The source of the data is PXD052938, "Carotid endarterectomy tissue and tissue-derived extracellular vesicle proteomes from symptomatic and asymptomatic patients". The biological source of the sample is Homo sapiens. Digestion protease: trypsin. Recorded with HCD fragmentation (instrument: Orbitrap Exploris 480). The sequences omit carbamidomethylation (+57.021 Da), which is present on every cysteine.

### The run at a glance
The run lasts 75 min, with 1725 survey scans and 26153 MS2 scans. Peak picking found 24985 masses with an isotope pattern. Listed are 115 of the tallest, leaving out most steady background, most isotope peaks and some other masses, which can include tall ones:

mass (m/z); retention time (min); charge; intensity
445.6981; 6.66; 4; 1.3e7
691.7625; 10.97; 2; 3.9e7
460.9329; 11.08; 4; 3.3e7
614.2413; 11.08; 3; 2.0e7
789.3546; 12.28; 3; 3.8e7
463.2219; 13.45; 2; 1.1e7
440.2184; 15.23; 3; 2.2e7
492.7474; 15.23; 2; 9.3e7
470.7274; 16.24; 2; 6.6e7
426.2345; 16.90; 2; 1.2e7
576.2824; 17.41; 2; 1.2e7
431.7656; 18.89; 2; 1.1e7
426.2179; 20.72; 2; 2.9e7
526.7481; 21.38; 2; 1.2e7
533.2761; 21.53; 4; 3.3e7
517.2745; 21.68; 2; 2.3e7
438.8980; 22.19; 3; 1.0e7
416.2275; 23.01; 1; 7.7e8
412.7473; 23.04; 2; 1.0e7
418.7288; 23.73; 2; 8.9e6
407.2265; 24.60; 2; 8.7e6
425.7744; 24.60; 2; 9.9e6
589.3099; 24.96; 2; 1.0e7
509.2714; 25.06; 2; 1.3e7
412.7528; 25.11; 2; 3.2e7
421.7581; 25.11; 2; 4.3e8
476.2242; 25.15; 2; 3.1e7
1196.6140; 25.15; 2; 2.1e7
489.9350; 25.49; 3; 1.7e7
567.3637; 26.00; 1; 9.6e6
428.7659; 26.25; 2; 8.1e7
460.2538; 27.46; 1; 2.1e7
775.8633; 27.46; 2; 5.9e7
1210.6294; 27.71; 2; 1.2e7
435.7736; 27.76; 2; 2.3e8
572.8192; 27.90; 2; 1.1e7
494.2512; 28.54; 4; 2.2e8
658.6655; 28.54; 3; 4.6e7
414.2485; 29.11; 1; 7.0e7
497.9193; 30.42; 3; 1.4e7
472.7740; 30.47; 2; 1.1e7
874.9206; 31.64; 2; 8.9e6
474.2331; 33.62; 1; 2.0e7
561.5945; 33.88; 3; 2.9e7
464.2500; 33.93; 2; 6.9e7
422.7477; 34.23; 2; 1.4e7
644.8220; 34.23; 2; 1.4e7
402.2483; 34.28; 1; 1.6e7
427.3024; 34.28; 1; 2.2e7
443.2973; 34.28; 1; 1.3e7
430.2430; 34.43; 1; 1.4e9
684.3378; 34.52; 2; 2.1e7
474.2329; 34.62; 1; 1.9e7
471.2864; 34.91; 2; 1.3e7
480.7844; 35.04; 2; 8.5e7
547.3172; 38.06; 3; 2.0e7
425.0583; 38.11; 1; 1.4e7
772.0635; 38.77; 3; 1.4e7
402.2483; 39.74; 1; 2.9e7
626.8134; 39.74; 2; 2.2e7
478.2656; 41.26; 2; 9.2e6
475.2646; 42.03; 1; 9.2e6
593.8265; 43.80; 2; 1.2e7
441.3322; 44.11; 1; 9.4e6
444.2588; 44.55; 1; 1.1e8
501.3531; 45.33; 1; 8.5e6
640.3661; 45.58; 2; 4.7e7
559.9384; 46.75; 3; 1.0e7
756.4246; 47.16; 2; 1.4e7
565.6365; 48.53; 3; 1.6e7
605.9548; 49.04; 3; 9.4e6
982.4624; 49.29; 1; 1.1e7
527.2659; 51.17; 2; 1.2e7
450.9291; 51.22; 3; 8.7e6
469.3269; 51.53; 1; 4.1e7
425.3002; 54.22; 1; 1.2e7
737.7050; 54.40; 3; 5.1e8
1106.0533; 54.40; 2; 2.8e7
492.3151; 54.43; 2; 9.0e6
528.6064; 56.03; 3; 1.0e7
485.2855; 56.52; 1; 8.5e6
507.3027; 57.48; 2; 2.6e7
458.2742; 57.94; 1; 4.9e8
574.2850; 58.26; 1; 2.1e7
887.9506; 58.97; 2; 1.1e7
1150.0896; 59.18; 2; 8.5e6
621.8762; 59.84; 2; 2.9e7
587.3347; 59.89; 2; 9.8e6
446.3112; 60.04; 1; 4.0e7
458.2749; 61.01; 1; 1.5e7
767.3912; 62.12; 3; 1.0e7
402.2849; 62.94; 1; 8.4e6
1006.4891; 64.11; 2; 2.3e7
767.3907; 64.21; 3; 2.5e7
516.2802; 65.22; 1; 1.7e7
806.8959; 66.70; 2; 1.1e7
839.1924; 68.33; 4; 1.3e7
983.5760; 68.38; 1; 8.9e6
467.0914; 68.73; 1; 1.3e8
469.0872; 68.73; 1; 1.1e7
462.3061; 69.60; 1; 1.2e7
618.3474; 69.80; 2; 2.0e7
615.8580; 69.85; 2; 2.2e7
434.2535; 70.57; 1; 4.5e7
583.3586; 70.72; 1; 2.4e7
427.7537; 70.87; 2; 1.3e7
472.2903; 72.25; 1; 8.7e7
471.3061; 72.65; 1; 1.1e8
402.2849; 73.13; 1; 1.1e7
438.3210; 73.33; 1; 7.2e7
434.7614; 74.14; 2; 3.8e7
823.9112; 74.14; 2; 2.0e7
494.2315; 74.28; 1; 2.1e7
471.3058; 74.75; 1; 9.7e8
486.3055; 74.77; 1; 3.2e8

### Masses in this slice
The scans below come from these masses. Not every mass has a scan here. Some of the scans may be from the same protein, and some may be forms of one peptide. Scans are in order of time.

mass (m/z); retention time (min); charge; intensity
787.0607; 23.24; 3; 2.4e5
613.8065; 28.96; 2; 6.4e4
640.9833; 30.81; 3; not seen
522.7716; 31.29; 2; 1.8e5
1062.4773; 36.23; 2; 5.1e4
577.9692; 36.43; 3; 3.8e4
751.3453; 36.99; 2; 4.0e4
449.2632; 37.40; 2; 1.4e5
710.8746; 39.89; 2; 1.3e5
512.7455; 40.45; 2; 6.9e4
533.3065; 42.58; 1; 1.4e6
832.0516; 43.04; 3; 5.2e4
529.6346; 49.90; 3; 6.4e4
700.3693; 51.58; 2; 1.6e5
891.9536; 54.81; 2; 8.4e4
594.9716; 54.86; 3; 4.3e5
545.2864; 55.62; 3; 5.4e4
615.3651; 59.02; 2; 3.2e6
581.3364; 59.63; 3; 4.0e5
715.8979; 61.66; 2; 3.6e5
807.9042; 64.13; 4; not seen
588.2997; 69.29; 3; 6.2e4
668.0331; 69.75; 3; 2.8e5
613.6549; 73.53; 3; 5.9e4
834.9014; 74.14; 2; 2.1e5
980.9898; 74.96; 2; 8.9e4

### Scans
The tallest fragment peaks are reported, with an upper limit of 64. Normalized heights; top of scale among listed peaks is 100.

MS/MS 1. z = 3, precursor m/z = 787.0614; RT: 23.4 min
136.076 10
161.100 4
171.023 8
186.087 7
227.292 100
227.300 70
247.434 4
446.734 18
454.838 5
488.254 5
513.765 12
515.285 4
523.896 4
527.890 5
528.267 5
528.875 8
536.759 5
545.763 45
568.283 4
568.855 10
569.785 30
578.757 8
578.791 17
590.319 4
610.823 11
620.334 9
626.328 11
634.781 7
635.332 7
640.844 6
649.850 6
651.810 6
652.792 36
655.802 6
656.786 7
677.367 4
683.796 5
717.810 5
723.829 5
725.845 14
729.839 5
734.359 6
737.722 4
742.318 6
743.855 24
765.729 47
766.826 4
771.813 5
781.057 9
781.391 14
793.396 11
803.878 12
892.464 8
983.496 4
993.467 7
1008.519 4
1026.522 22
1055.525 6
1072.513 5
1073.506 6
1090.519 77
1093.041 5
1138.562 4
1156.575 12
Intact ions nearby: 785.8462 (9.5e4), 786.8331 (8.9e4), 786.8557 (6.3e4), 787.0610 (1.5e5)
Call: GQPREPQVYTLPPSREEM(ox)TK [90%]
Protein: Immunoglobulin heavy constant gamma 2 (IGHG2, P01859) (or a close relative)
Assignments: 993.467 (y8) | 1090.519 (y9) | 545.763 (y9++) | 734.359 (y12++) | 186.087 (b2) | 568.283 (b5) | 793.396 (b7) | 892.464 (b8) | 446.734 (b8++) | 1055.525 (b9) | 528.267 (b9++) | 1156.575 (b10) | 578.791 (b10++) | 635.332 (b11++) | 1026.522 (y9-CH4SO) | 1072.513 (y9-H2O) | 513.765 (y9-CH4SO++) | 536.759 (y9-H2O++) | 725.845 (y12-NH3++) | 1138.562 (b10-H2O) | 569.785 (b10-H2O++) | 626.328 (b11-H2O++) | 765.729 (parent-CH4SO+++) | 781.057 (parent-H2O+++) | 781.391 (parent-NH3+++) | 136.076 (imm. Y)

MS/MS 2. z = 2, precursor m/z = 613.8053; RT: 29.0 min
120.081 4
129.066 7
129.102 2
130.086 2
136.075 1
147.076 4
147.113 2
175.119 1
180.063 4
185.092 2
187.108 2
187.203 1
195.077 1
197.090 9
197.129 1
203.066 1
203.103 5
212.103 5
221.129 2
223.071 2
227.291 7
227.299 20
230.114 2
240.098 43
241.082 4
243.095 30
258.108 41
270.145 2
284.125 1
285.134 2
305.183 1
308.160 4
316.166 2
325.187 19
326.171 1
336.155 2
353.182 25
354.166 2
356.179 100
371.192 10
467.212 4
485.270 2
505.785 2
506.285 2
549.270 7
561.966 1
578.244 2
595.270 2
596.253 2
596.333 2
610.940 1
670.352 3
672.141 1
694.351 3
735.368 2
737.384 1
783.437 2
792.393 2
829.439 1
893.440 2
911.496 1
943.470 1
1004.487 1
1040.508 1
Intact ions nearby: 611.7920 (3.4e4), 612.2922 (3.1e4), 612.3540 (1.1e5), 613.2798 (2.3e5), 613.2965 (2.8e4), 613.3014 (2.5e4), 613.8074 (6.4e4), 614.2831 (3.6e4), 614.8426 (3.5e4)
Call: VSFTGSVPTGM(ox)K [35%] / VSFTGSVP(ox)TGMK [5%]
The peaks do not settle the modification site.
Protein: 4-trimethylaminobutyraldehyde dehydrogenase (ALDH9A1, P49189), if the peptide is right
Assignments, taking the likeliest candidate: 147.113 (y1) | 549.270 (y5) | 735.368 (y7) | 792.393 (y8) | 893.440 (y9) | 1040.508 (y10) | 187.108 (b2) | 129.102 (y1-H2O) | 130.086 (y1-NH3) | 485.270 (y5-CH4SO) | 829.439 (y9-CH4SO) | 316.166 (b3-H2O) | 120.081 (imm. F)

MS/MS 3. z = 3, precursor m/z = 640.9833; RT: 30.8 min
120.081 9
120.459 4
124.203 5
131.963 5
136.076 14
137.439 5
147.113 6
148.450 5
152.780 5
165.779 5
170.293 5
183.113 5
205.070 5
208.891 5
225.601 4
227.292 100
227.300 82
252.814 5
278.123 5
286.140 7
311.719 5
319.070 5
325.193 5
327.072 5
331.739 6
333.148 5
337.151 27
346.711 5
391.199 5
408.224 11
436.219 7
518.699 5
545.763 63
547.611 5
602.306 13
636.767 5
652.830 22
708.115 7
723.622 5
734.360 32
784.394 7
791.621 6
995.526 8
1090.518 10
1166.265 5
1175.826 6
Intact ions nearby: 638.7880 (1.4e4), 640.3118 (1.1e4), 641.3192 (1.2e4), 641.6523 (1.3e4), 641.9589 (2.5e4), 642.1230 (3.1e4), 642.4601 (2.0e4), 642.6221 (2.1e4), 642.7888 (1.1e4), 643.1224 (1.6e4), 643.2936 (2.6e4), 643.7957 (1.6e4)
Call: EPQVYTLPPSREEM(ox)TK [35%]
Protein: Immunoglobulin heavy constant gamma 2 (IGHG2, P01859) (or a close relative), if the peptide is right
Assignments: 147.113 (y1) | 1090.518 (y9) | 545.763 (y9++) | 602.306 (y10++) | 652.830 (y11++) | 734.360 (y12++) | 337.151 (b3-H2O) | 436.219 (b4-H2O) | 391.199 (internal QVY) | 136.076 (imm. Y)

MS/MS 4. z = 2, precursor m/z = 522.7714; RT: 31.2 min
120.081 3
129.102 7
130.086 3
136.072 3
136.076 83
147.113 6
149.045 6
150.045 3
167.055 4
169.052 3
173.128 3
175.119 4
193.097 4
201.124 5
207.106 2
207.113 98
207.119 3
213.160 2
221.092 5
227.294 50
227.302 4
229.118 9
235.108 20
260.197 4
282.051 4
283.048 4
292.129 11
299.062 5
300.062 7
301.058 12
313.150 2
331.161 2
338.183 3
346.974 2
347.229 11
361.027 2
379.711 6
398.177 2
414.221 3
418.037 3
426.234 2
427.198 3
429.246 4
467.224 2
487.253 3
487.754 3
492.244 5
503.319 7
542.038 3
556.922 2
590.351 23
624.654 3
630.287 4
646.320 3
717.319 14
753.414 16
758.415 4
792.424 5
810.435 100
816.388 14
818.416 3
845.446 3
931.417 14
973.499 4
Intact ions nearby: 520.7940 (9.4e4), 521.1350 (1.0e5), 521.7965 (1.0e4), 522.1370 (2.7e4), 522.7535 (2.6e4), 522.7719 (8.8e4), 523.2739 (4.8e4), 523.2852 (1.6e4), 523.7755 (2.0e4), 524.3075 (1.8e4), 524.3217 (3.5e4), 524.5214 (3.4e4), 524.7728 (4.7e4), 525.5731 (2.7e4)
Call: AYGYSGVSLK [99%]
Protein: Thrombospondin-2 (THBS2, P35442)
Assignments: 147.113 (y1) | 260.197 (y2) | 347.229 (y3) | 503.319 (y5) | 590.351 (y6) | 753.414 (y7) | 810.435 (y8) | 973.499 (y9) | 487.253 (y9++) | 235.108 (b2) | 292.129 (b3) | 129.102 (y1-H2O) | 130.086 (y1-NH3) | 792.424 (y8-H2O) | 207.113 (a2) | 173.128 (internal SL-CO) | 193.097 (internal YG-CO) | 201.124 (internal SL) | 221.092 (internal YG) | 331.161 (internal SGVS) | 136.076 (imm. Y) | 487.754 (y9++ isotope)
Apparently also in the isolation window: IDVSYEYR [z=2] - 175.119 (y1) | 229.118 (b2) | 338.183 (y2) | 467.224 (y3) | 630.287 (y4) | 717.319 (y5) | 816.388 (y6) | 931.417 (y7)

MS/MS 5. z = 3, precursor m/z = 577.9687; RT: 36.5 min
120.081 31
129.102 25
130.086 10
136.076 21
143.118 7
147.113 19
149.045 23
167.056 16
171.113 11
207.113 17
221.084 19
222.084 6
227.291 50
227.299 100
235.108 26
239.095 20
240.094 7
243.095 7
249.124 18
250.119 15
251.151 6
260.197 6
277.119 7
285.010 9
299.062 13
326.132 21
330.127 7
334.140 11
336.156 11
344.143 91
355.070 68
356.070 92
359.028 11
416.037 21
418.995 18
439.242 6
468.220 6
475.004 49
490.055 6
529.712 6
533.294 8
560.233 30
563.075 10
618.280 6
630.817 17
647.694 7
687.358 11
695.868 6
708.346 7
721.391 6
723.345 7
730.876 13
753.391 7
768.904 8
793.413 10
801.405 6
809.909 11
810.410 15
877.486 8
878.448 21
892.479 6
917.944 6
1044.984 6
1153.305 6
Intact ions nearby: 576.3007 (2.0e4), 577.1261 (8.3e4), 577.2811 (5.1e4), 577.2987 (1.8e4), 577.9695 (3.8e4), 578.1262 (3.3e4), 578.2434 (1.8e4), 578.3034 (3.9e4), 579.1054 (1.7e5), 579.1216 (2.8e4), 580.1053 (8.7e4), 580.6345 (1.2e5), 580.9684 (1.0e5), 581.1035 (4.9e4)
Call: LGTSLSSGHVLM(ox)N(deam)GTLK [85%]
Protein: Phosphatidylinositol-glycan-specific phospholipase D (GPLD1, P80108)
Assignments: 147.113 (y1) | 260.197 (y2) | 533.294 (y5) | 793.413 (y7) | 892.479 (y8) | 630.817 (y12++) | 687.358 (y13++) | 730.876 (y14++) | 809.909 (y16++) | 171.113 (b2) | 129.102 (y1-H2O) | 130.086 (y1-NH3) | 143.118 (a2) | 810.410 (y16++ isotope)

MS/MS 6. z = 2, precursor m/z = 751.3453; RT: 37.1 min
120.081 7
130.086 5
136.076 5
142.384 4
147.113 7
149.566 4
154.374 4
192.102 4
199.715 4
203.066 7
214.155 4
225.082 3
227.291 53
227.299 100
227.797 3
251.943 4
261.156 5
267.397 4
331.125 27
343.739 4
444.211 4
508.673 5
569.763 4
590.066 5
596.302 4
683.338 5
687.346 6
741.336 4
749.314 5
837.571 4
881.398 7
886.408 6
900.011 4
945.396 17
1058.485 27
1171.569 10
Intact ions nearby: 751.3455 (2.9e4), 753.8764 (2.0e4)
Call: SDQLLDM(ox)SSTFNK [99%]
Protein: Vesicle-associated membrane protein 5 (VAMP5, O95183)
Assignments: 147.113 (y1) | 261.156 (y2) | 596.302 (y5) | 683.338 (y6) | 945.396 (y8) | 1058.485 (y9) | 1171.569 (y10) | 203.066 (b2) | 331.125 (b3) | 444.211 (b4) | 130.086 (y1-NH3) | 881.398 (y8-CH4SO) | 120.081 (imm. F)

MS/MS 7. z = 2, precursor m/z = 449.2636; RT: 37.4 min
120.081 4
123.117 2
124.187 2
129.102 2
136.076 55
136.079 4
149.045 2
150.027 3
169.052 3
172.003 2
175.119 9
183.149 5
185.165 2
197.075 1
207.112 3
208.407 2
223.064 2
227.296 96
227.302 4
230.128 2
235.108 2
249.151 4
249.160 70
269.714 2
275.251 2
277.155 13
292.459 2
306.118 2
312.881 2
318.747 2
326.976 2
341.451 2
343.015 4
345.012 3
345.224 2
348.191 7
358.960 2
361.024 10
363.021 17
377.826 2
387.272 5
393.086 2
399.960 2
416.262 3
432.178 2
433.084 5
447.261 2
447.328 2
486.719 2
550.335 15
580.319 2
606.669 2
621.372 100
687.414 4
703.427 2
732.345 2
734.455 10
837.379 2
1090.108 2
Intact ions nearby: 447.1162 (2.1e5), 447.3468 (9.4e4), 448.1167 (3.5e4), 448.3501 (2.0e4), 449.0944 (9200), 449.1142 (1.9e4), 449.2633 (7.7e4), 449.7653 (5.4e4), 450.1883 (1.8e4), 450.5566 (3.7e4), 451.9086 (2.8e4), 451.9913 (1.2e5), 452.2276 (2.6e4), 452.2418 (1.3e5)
Call: YIAYLVR [98%]
Protein: Collagen alpha-3(VI) chain (COL6A3, P12111)
Assignments: 175.119 (y1) | 387.272 (y3) | 550.335 (y4) | 621.372 (y5) | 734.455 (y6) | 277.155 (b2) | 348.191 (b3) | 249.160 (a2) | 207.112 (internal AY-CO) | 235.108 (internal AY) | 447.261 (internal AYLV) | 136.076 (imm. Y)

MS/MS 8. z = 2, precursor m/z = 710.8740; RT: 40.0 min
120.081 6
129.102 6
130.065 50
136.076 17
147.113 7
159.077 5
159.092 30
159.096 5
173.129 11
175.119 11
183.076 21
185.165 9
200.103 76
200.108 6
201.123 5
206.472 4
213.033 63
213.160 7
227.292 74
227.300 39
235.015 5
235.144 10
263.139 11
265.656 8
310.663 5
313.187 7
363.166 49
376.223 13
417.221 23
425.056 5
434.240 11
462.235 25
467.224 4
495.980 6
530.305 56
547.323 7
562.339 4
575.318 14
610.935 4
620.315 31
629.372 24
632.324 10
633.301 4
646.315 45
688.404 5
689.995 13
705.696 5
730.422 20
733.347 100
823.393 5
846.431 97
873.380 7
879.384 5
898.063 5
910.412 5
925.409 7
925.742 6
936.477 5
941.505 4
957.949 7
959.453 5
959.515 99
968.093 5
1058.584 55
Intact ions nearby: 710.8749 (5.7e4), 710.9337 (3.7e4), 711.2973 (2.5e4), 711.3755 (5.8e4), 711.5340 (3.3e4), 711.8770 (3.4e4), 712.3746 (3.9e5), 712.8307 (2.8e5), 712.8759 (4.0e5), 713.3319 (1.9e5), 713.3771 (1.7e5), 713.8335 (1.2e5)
Call: AQYVLISPEASSR [99%]
Protein: Phosphatidylinositol-glycan-specific phospholipase D (GPLD1, P80108)
Assignments: 175.119 (y1) | 646.315 (y6) | 733.347 (y7) | 846.431 (y8) | 959.515 (y9) | 1058.584 (y10) | 200.103 (b2) | 363.166 (b3) | 462.235 (b4) | 575.318 (b5) | 688.404 (b6) | 941.505 (y9-H2O) | 183.076 (b2-NH3) | 434.240 (a4) | 547.323 (a5) | 159.077 (internal AS) | 173.129 (internal IS-CO) | 185.165 (internal VL-CO) | 201.123 (internal IS) | 213.160 (internal VL) | 235.144 (internal YV-CO) | 263.139 (internal YV) | 376.223 (internal YVL) | 136.076 (imm. Y)
Apparently also in the isolation window: SELHIENLNM(ox)EADPGQYR [z=3] - 467.224 (b4) | 620.315 (y5) | 823.393 (b7) | 936.477 (b8)

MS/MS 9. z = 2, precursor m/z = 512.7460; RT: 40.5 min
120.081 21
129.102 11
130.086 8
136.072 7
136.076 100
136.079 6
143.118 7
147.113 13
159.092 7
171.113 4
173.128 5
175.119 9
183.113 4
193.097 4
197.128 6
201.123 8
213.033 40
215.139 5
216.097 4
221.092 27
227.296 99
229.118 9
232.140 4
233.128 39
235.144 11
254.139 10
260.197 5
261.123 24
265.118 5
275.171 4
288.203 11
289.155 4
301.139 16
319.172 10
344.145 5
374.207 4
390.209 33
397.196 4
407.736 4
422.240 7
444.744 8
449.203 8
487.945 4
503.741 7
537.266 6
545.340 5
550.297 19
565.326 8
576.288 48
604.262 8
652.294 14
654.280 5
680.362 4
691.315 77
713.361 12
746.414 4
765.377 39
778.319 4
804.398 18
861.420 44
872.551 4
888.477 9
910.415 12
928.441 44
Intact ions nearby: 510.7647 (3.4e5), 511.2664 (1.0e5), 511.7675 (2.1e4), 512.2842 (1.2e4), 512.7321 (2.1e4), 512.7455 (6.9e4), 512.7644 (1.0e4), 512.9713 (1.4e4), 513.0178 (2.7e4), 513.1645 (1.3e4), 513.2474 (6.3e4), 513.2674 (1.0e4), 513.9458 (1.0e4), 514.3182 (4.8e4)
Call: YGIDWASGR [99%]
Protein: Ficolin-3 (FCN3, O75636)
Assignments: 175.119 (y1) | 232.140 (y2) | 319.172 (y3) | 390.209 (y4) | 576.288 (y5) | 691.315 (y6) | 804.398 (y7) | 861.420 (y8) | 221.092 (b2) | 449.203 (b4) | 193.097 (a2) | 503.741 (parent-H2O++) | 216.097 (internal ASG) | 136.076 (imm. Y) | 159.092 (imm. W)

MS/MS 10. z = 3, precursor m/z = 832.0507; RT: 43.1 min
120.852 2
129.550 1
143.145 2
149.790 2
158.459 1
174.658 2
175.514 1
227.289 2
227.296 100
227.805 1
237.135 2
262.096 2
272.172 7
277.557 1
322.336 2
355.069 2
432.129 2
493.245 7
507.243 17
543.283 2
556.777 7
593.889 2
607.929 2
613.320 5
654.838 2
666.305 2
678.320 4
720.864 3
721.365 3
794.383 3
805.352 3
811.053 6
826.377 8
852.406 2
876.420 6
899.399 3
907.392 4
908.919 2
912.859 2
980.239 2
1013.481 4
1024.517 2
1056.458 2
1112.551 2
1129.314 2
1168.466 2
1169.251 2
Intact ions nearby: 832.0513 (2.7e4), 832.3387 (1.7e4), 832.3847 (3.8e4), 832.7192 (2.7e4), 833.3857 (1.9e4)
Call: DQTIRFDHVITNM(ox)NN(deam)NYEPR [70%] / DQTIRFDHVITNM(ox)N(deam)NNYEPR [20%]
The peaks do not settle the modification site.
Protein: Complement C1q subcomponent subunit B (C1QB, P02746)
Assignments, taking the likeliest candidate: 272.172 (y2) | 678.320 (y5) | 907.392 (y7) | 1168.466 (y9) | 876.420 (b7) | 1013.481 (b8) | 507.243 (b8++) | 1112.551 (b9) | 556.777 (b9++) | 613.320 (b10++) | 720.864 (b12++) | 794.383 (b13++) | 908.919 (b15++) | 654.838 (b11-H2O++) | 826.377 (parent-NH3+++) | 721.365 (b12++ isotope)

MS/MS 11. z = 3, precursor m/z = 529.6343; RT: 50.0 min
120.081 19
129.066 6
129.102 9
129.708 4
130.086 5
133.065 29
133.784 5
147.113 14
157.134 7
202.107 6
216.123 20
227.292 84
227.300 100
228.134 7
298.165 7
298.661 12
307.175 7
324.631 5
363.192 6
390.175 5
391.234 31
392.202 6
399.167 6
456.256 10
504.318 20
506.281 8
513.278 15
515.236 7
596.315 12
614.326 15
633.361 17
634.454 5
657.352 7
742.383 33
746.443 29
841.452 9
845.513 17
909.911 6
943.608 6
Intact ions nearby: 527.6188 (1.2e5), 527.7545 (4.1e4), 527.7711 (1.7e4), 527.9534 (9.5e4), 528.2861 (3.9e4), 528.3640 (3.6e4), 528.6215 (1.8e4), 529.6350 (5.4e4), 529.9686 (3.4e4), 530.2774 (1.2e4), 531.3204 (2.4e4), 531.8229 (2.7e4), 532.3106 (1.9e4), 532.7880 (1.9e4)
Call: RVAEGTQVLELPFK [99%]
Protein: Antithrombin-III (SERPINC1, P01008)
Assignments: 147.113 (y1) | 391.234 (y3) | 504.318 (y4) | 633.361 (y5) | 746.443 (y6) | 845.513 (y7) | 456.256 (b4) | 513.278 (b5) | 614.326 (b6) | 742.383 (b7) | 841.452 (b8) | 129.102 (y1-H2O) | 130.086 (y1-NH3) | 120.081 (b2-NH3++) | 596.315 (b6-H2O) | 298.661 (b6-H2O++) | 228.134 (internal QV)

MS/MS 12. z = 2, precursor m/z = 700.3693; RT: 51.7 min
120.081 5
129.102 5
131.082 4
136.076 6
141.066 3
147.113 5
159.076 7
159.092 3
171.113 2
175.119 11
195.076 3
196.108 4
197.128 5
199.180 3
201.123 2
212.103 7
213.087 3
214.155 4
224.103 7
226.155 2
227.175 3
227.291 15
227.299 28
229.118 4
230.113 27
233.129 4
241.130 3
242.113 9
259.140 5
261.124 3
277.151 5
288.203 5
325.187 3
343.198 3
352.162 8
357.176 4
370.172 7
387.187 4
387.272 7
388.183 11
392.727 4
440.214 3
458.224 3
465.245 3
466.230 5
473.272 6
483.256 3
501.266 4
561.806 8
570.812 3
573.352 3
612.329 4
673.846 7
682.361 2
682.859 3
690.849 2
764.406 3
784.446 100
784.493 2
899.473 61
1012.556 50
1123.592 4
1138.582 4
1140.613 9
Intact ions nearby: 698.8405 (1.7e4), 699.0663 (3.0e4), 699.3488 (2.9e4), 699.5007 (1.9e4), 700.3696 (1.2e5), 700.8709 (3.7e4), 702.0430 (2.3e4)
Call: GTTQIDPNWVIR [99%]
Protein: Thrombospondin-2 (THBS2, P35442)
Assignments: 175.119 (y1) | 288.203 (y2) | 387.272 (y3) | 573.352 (y4) | 784.446 (y6) | 392.727 (y6++) | 899.473 (y7) | 1012.556 (y8) | 1140.613 (y9) | 570.812 (y9++) | 159.076 (b2) | 388.183 (b4) | 501.266 (b5) | 1123.592 (y9-NH3) | 561.806 (y9-H2O++) | 612.329 (y10-H2O++) | 141.066 (b2-H2O) | 242.113 (b3-H2O) | 370.172 (b4-H2O) | 483.256 (b5-H2O) | 131.082 (a2) | 473.272 (a5) | 201.123 (internal ID-CO) | 212.103 (internal PN) | 213.087 (internal DP) | 229.118 (internal ID) | 230.113 (internal TQ) | 325.187 (internal TQI-H2O) | 343.198 (internal TQI) | 357.176 (internal QID) | 440.214 (internal IDPN) | 458.224 (internal TQID) | 159.092 (imm. W)

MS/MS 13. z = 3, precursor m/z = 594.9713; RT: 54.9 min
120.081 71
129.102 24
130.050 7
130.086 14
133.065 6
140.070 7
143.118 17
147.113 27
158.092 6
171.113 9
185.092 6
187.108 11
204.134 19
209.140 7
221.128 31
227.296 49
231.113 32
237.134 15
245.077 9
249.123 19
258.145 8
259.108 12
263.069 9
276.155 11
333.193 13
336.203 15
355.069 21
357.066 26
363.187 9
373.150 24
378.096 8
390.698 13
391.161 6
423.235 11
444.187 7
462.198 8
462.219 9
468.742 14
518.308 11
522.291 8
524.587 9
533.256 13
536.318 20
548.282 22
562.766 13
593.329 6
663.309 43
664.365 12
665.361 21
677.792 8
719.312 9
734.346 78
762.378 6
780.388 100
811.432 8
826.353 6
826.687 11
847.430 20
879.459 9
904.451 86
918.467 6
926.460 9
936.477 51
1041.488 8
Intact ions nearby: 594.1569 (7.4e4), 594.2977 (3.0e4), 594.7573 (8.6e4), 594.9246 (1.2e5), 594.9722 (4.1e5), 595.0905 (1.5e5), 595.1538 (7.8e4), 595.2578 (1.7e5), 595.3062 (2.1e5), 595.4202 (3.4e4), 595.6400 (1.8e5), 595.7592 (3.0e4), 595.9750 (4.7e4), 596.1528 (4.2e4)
Call: HVVSLEDVGLADSQWK [99%]
Protein: Thrombospondin-2 (THBS2, P35442)
Assignments: 147.113 (y1) | 333.193 (y2) | 548.282 (y4) | 663.309 (y5) | 734.346 (y6) | 847.430 (y7) | 904.451 (y8) | 237.134 (b2) | 336.203 (b3) | 423.235 (b4) | 536.318 (b5) | 665.361 (b6) | 780.388 (b7) | 390.698 (b7++) | 879.459 (b8) | 936.477 (b9) | 468.742 (b9++) | 129.102 (y1-H2O) | 130.086 (y1-NH3) | 518.308 (b5-H2O) | 762.378 (b7-H2O) | 918.467 (b9-H2O) | 209.140 (a2) | 143.118 (internal GL-CO) | 171.113 (internal GL) | 187.108 (internal VS) | 245.077 (internal ED)

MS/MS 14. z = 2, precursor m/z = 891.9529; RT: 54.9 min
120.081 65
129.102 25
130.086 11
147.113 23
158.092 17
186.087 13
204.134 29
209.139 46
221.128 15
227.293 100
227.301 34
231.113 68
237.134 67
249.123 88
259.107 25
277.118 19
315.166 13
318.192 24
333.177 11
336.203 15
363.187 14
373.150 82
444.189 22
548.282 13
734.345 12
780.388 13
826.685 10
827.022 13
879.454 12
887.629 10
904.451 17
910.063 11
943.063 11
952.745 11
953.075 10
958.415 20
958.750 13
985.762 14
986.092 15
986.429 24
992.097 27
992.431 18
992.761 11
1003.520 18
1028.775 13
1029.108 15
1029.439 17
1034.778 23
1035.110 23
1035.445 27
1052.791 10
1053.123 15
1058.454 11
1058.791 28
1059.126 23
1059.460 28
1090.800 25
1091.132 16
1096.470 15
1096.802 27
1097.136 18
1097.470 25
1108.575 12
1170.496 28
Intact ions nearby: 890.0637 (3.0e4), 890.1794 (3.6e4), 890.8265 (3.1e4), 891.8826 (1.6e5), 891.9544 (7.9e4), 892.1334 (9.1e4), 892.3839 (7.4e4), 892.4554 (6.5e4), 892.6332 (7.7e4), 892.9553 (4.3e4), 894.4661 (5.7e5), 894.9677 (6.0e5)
The same neutral mass as scan 13, at another charge and at about the same time. Shared peaks include scan 13's b2, b3, b7, b8, y1, y4, y6 and y8.
Call: HVVSLEDVGLADSQWK [90%]
Protein: Thrombospondin-2 (THBS2, P35442)
Assignments: 147.113 (y1) | 548.282 (y4) | 734.345 (y6) | 904.451 (y8) | 1003.520 (y9) | 237.134 (b2) | 336.203 (b3) | 780.388 (b7) | 879.454 (b8) | 129.102 (y1-H2O) | 130.086 (y1-NH3) | 318.192 (b3-H2O) | 209.139 (a2)

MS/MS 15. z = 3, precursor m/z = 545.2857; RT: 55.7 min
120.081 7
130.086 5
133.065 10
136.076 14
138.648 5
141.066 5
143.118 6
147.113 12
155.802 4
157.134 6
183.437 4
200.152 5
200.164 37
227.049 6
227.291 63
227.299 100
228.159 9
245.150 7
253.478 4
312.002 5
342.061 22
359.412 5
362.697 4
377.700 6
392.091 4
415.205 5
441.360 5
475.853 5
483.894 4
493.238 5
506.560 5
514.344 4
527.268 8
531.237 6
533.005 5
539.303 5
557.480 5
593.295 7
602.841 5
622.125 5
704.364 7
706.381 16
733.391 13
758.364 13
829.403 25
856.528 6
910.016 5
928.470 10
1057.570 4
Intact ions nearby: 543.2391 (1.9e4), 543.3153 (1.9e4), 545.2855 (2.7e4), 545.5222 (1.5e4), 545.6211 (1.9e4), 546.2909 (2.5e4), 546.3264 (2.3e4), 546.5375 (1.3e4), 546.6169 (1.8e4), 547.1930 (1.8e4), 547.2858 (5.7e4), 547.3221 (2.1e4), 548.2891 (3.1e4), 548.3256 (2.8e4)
Call: HM(ox)VFLGGAVLADIM(ox)K [40%]
Protein: Actin-related protein 2 (ACTR2, P61160), if the peptide is right
Assignments: 147.113 (y1) | 593.295 (y5) | 706.381 (y6) | 531.237 (b4) | 758.364 (b7) | 829.403 (b8) | 415.205 (b8++) | 928.470 (b9) | 130.086 (y1-NH3) | 120.081 (imm. F)

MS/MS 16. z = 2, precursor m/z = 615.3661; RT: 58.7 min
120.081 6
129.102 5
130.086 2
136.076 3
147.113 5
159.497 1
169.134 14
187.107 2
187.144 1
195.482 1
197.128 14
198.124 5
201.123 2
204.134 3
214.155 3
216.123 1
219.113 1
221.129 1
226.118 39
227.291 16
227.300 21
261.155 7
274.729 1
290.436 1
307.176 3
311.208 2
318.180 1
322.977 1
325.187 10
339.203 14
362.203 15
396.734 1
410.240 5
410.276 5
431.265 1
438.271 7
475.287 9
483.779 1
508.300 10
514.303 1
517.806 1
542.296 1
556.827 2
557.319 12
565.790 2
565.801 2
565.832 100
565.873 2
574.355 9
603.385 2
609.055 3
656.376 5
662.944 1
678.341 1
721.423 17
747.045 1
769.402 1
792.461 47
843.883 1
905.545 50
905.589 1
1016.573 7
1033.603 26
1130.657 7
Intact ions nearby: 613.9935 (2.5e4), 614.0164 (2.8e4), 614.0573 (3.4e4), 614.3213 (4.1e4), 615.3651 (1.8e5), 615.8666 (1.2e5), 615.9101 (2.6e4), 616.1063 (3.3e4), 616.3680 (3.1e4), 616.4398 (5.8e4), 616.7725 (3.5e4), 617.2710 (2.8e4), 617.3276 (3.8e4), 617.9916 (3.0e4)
Call: VPQIAFVITGGK [99%]
Protein: Collagen alpha-3(VI) chain (COL6A3, P12111)
Assignments: 147.113 (y1) | 204.134 (y2) | 261.155 (y3) | 362.203 (y4) | 475.287 (y5) | 574.355 (y6) | 721.423 (y7) | 792.461 (y8) | 396.734 (y8++) | 905.545 (y9) | 1033.603 (y10) | 1130.657 (y11) | 565.832 (y11++) | 197.128 (b2) | 325.187 (b3) | 438.271 (b4) | 656.376 (b6) | 129.102 (y1-H2O) | 130.086 (y1-NH3) | 187.107 (y2-NH3) | 1016.573 (y10-NH3) | 508.300 (y10-H2O++) | 556.827 (y11-H2O++) | 307.176 (b3-H2O) | 169.134 (a2) | 410.276 (a4) | 198.124 (internal PQ-CO) | 219.113 (internal AF) | 226.118 (internal PQ) | 318.180 (internal AFV) | 339.203 (internal PQI) | 410.240 (internal PQIA) | 431.265 (internal IAFV) | 120.081 (imm. F)

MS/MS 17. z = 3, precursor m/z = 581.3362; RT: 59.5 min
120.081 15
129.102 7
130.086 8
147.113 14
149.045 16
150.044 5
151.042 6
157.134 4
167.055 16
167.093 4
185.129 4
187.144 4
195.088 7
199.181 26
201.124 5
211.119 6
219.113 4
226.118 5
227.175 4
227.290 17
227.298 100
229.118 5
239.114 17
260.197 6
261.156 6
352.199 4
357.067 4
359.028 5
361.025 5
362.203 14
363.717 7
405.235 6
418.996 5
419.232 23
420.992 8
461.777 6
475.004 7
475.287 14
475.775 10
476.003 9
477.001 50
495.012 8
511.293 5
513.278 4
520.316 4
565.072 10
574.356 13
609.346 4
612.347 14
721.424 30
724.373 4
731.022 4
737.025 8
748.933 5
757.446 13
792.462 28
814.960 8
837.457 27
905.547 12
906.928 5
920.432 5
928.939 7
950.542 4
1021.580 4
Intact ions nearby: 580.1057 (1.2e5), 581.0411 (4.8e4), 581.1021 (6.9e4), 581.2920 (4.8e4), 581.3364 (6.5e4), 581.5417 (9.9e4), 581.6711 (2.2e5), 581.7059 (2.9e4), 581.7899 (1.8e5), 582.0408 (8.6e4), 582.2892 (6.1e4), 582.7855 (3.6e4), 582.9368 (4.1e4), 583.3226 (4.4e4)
Against scan 16, this peptide measures about 512.27 Da heavier. Shared peaks include that scan's y1, y3, y4, y5, y6, y7, y8 and y9. Moved by the same mass: scan 16's b3 to 837.457 (b7 here), b4 to 950.542 (b8 here).
Call: LDQRVPQIAFVITGGK [99%]
Protein: Collagen alpha-3(VI) chain (COL6A3, P12111)
Assignments: 147.113 (y1) | 261.156 (y3) | 362.203 (y4) | 475.287 (y5) | 574.356 (y6) | 721.424 (y7) | 792.462 (y8) | 905.547 (y9) | 757.446 (y14++) | 814.960 (y15++) | 229.118 (b2) | 513.278 (b4) | 612.347 (b5) | 837.457 (b7) | 419.232 (b7++) | 950.542 (b8) | 475.775 (b8++) | 1021.580 (b9) | 511.293 (b9++) | 129.102 (y1-H2O) | 130.086 (y1-NH3) | 748.933 (y14-NH3++) | 201.124 (a2) | 120.081 (imm. F)

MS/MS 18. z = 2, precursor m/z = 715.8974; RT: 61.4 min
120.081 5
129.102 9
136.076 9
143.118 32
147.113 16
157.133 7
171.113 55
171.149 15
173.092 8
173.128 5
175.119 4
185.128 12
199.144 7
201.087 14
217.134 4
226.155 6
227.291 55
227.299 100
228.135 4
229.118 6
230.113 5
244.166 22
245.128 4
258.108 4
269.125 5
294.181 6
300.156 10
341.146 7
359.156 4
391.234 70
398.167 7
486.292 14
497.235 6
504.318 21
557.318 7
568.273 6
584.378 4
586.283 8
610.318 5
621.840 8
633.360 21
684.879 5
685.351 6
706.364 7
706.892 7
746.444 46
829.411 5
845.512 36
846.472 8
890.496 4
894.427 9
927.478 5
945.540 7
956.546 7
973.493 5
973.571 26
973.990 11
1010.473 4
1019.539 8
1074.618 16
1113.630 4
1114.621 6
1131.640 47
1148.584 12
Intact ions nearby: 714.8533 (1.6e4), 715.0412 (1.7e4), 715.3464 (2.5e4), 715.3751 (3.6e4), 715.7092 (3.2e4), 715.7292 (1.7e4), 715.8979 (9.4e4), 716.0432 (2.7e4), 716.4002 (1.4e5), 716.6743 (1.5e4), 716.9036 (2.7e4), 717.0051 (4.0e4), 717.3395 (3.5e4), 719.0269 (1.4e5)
Relative to scan 11, the neutral mass is about 156.10 Da lighter. Recurring here: scan 11's y1, y3, y4, y5, y6 and y7. Moved by the same mass: that scan's b4 to 300.156 (b3 here), b7 to 586.283 (b6 here), b8 to 685.351 (b7 here).
Call: VAEGTQVLELPFK [99%]
Protein: Antithrombin-III (SERPINC1, P01008)
Assignments: 147.113 (y1) | 294.181 (y2) | 391.234 (y3) | 504.318 (y4) | 633.360 (y5) | 746.444 (y6) | 845.512 (y7) | 973.571 (y8) | 1074.618 (y9) | 1131.640 (y10) | 171.113 (b2) | 300.156 (b3) | 586.283 (b6) | 685.351 (b7) | 927.478 (b9) | 129.102 (y1-H2O) | 956.546 (y8-NH3) | 1113.630 (y10-H2O) | 1114.621 (y10-NH3) | 557.318 (y10-H2O++) | 621.840 (y11-H2O++) | 568.273 (b6-H2O) | 143.118 (a2) | 706.892 (parent-H2O++) | 173.092 (internal AE-CO) | 201.087 (internal AE) | 217.134 (internal PF-CO) | 228.135 (internal QV) | 230.113 (internal TQ) | 245.128 (internal PF) | 258.108 (internal AEG) | 359.156 (internal AEGT) | 120.081 (imm. F)

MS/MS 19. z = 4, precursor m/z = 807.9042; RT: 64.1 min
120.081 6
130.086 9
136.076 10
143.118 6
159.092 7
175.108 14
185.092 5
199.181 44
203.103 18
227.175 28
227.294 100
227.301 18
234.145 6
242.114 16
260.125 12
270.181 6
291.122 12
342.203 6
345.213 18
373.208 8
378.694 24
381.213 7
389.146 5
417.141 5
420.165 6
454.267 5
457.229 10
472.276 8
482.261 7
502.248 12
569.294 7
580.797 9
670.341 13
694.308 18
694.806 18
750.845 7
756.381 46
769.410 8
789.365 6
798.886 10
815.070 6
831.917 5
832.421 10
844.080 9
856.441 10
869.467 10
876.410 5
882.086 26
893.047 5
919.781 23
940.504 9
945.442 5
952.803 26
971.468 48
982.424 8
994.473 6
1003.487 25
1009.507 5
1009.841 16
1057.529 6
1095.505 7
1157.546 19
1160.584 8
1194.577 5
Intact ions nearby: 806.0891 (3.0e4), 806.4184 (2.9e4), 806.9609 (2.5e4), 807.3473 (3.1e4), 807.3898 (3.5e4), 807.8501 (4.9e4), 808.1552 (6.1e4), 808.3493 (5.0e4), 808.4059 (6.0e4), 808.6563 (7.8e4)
Call: TTGIVLDSGDGVTHNVPIYEGYALPHAIM(diox)R [35%]
Protein: Actin, aortic smooth muscle (ACTA2, P62736) (or a close relative), if the peptide is right
Assignments: 756.381 (y6) | 378.694 (y6++) | 869.467 (y7) | 940.504 (y8) | 1160.584 (y10) | 580.797 (y10++) | 831.917 (y14++) | 1057.529 (y18++) | 882.086 (y24+++) | 919.781 (y25+++) | 952.803 (y26+++) | 1009.507 (y28+++) | 203.103 (b2) | 260.125 (b3) | 373.208 (b4) | 472.276 (b5) | 832.421 (b17++) | 185.092 (b2-H2O) | 242.114 (b3-H2O) | 454.267 (b5-H2O) | 769.410 (b8-H2O) | 175.108 (a2) | 345.213 (a4) | 270.181 (internal GIV) | 136.076 (imm. Y) | 1009.841 (y28+++ isotope)

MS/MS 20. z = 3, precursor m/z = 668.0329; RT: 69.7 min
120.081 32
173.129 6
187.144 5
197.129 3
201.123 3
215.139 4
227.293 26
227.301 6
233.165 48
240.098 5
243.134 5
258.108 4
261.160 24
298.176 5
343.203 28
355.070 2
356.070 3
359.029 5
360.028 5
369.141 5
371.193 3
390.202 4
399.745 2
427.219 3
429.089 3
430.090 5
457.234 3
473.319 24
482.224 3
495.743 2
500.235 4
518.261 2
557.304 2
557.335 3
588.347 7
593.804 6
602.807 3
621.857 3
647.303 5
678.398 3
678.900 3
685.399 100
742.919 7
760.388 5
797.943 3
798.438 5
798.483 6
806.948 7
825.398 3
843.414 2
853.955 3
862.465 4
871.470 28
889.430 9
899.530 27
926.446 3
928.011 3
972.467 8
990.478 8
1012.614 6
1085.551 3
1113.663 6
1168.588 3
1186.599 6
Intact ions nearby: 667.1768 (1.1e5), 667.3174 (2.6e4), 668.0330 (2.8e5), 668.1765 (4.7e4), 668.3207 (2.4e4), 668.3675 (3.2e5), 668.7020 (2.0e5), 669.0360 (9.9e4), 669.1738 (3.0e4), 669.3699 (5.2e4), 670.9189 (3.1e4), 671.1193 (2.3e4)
Call: FLEQELETITIPDLRGK [99%]
Protein: Phospholipid transfer protein (PLTP, P55058)
Assignments: 473.319 (y4) | 588.347 (y5) | 685.399 (y6) | 343.203 (y6++) | 798.483 (y7) | 399.745 (y7++) | 899.530 (y8) | 1012.614 (y9) | 1113.663 (y10) | 557.335 (y10++) | 621.857 (y11++) | 678.398 (y12++) | 742.919 (y13++) | 806.948 (y14++) | 871.470 (y15++) | 928.011 (y16++) | 261.160 (b2) | 390.202 (b3) | 518.261 (b4) | 647.303 (b5) | 760.388 (b6) | 889.430 (b7) | 990.478 (b8) | 797.943 (y14-H2O++) | 798.438 (y14-NH3++) | 862.465 (y15-H2O++) | 972.467 (b8-H2O) | 1085.551 (b9-H2O) | 1186.599 (b10-H2O) | 233.165 (a2) | 187.144 (internal TI-CO) | 197.129 (internal TI-H2O) | 215.139 (internal TI) | 240.098 (internal EQ-H2O) | 243.134 (internal LE) | 258.108 (internal EQ) | 371.193 (internal LEQ) | 427.219 (internal TIPD) | 500.235 (internal LEQE) | 120.081 (imm. F) | 678.900 (y12++ isotope)

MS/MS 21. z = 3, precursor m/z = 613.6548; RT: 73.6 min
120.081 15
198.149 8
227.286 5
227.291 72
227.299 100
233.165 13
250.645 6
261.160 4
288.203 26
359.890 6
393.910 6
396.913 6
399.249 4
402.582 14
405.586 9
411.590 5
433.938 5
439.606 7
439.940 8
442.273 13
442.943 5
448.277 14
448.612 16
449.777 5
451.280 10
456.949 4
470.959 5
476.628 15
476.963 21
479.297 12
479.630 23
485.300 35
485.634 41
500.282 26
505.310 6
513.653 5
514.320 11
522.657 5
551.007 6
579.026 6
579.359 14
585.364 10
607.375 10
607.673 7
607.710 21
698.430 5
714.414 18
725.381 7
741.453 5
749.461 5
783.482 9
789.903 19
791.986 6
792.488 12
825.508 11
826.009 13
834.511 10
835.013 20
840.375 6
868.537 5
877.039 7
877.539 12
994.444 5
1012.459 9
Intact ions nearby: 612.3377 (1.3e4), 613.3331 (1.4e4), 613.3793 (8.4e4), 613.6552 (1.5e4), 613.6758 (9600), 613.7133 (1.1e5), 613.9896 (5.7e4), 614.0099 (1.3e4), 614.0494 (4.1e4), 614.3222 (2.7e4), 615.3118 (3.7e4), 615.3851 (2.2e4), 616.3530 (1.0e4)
Call: FLEQELETITIPDLR + a sodium ion in place of a proton (+21.982 Da) (site open) [40%]
Protein: Phospholipid transfer protein (PLTP, P55058), if the peptide is right
Assignments: 288.203 (y2) | 500.282 (y4) | 250.645 (y4++) | 714.414 (y6) | 725.381 (y12++) | 789.903 (y13++) | 261.160 (b2) | 1012.459 (b8) | 994.444 (b8-H2O) | 233.165 (a2) | 120.081 (imm. F)

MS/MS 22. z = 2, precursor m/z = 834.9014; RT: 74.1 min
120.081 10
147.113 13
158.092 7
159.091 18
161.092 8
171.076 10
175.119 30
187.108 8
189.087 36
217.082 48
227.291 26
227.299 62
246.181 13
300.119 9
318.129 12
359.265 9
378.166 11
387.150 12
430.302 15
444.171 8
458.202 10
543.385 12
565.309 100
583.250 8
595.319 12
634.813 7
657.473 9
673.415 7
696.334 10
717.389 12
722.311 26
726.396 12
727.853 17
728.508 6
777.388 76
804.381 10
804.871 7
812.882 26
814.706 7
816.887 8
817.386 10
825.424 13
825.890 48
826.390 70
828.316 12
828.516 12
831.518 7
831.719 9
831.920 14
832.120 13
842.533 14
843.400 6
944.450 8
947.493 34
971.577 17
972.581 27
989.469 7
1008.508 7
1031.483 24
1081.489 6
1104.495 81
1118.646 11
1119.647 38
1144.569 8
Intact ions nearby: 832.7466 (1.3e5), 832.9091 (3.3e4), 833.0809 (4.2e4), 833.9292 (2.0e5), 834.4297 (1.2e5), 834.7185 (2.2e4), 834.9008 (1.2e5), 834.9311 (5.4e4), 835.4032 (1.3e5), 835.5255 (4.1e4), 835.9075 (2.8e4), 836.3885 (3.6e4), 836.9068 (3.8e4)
Call: VYDFLSTFITSGM(diox)R [85%]
Protein: Phospholipid transfer protein (PLTP, P55058)
Assignments: 175.119 (y1) | 583.250 (y5) | 696.334 (y6) | 843.400 (y7) | 944.450 (y8) | 1031.483 (y9) | 1144.569 (y10) | 378.166 (b3) | 826.390 (b7) | 158.092 (y1-NH3) | 825.890 (parent-H2O++) | 120.081 (imm. F)

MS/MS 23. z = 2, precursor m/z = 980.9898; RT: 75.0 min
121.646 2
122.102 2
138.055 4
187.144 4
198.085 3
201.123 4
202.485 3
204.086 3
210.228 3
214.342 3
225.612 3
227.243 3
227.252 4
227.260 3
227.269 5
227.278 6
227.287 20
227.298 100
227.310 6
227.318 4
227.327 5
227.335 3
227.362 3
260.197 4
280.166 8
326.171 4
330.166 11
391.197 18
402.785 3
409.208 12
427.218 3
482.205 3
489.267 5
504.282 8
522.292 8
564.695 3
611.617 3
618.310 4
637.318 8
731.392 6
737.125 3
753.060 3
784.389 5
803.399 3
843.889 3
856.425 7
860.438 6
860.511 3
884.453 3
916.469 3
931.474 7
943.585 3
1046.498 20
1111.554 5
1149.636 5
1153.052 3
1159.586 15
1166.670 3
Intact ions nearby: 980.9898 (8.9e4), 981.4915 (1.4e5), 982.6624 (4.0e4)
Call: EPVTLDFLDAELENDIK [99%]
Protein: Voltage-dependent calcium channel subunit alpha-2/delta-1 (CACNA2D1, P54289)
Assignments: 260.197 (y2) | 489.267 (y4) | 618.310 (y5) | 731.392 (y6) | 860.438 (y7) | 931.474 (y8) | 1046.498 (y9) | 1159.586 (y10) | 916.469 (y16++) | 326.171 (b3) | 427.218 (b4) | 409.208 (b4-H2O) | 522.292 (b5-H2O) | 637.318 (b6-H2O) | 784.389 (b7-H2O) | 330.166 (internal TLD)

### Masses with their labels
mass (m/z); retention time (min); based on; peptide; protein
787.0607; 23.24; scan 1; GQPREPQVYTLPPSREEM(ox)TK; IGHG2 (or a close relative)
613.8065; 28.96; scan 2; VSFTGSVPTGM(ox)K (only a guess); ALDH9A1, if the peptide is right
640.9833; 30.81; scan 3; EPQVYTLPPSREEM(ox)TK (only a guess); IGHG2 (or a close relative), if the peptide is right
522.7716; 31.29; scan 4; AYGYSGVSLK; THBS2
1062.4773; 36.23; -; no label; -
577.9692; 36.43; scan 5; LGTSLSSGHVLM(ox)N(deam)GTLK; GPLD1
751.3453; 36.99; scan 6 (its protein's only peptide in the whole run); SDQLLDM(ox)SSTFNK; VAMP5 (rests on one peptide)
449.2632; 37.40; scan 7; YIAYLVR; COL6A3
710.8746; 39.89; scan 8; AQYVLISPEASSR; GPLD1
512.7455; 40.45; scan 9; YGIDWASGR; FCN3
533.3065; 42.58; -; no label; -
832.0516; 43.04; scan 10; DQTIRFDHVITNM(ox)NN(deam)NYEPR (site uncertain); C1QB
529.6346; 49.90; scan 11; RVAEGTQVLELPFK; SERPINC1
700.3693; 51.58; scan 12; GTTQIDPNWVIR; THBS2
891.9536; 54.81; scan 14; HVVSLEDVGLADSQWK; THBS2
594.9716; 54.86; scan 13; HVVSLEDVGLADSQWK; THBS2
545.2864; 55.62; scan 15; HM(ox)VFLGGAVLADIM(ox)K (only a guess); ACTR2, if the peptide is right
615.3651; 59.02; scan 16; VPQIAFVITGGK; COL6A3
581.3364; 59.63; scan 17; LDQRVPQIAFVITGGK; COL6A3
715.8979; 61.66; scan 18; VAEGTQVLELPFK; SERPINC1
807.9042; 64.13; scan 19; TTGIVLDSGDGVTHNVPIYEGYALPHAIM(diox)R (only a guess); ACTA2 (or a close relative), if the peptide is right
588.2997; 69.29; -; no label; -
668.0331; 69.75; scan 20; FLEQELETITIPDLRGK; PLTP
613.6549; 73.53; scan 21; FLEQELETITIPDLR, carrying a sodium ion in place of a proton (+21.982 Da) at an undetermined site (only a guess); PLTP, if the peptide is right
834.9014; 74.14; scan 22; VYDFLSTFITSGM(diox)R; PLTP
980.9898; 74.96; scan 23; EPVTLDFLDAELENDIK; CACNA2D1

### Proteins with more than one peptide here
- Scans 4, 12, 13 and 14: 3 peptides of Thrombospondin-2 (THBS2, P35442). These scans cover residues 135-150, 971-982 and 1057-1066 of its 1172 residues.
- Scans 5 and 8: 2 peptides of Phosphatidylinositol-glycan-specific phospholipase D (GPLD1, P80108). These scans cover residues 647-663 and 787-799 of its 840 residues.
- Scans 7, 16 and 17: 3 peptides of Collagen alpha-3(VI) chain (COL6A3, P12111). These scans cover residues 1739-1754 and 2641-2647 of its 3177 residues.
- Scans 11 and 18: 2 peptides of Antithrombin-III (SERPINC1, P01008). These scans cover residues 294-307 of its 464 residues.
- Scans 20 and 22: 2 peptides of Phospholipid transfer protein (PLTP, P55058). These scans cover residues 41-57 and 164-177 of its 493 residues. Scan 21 may belong here too.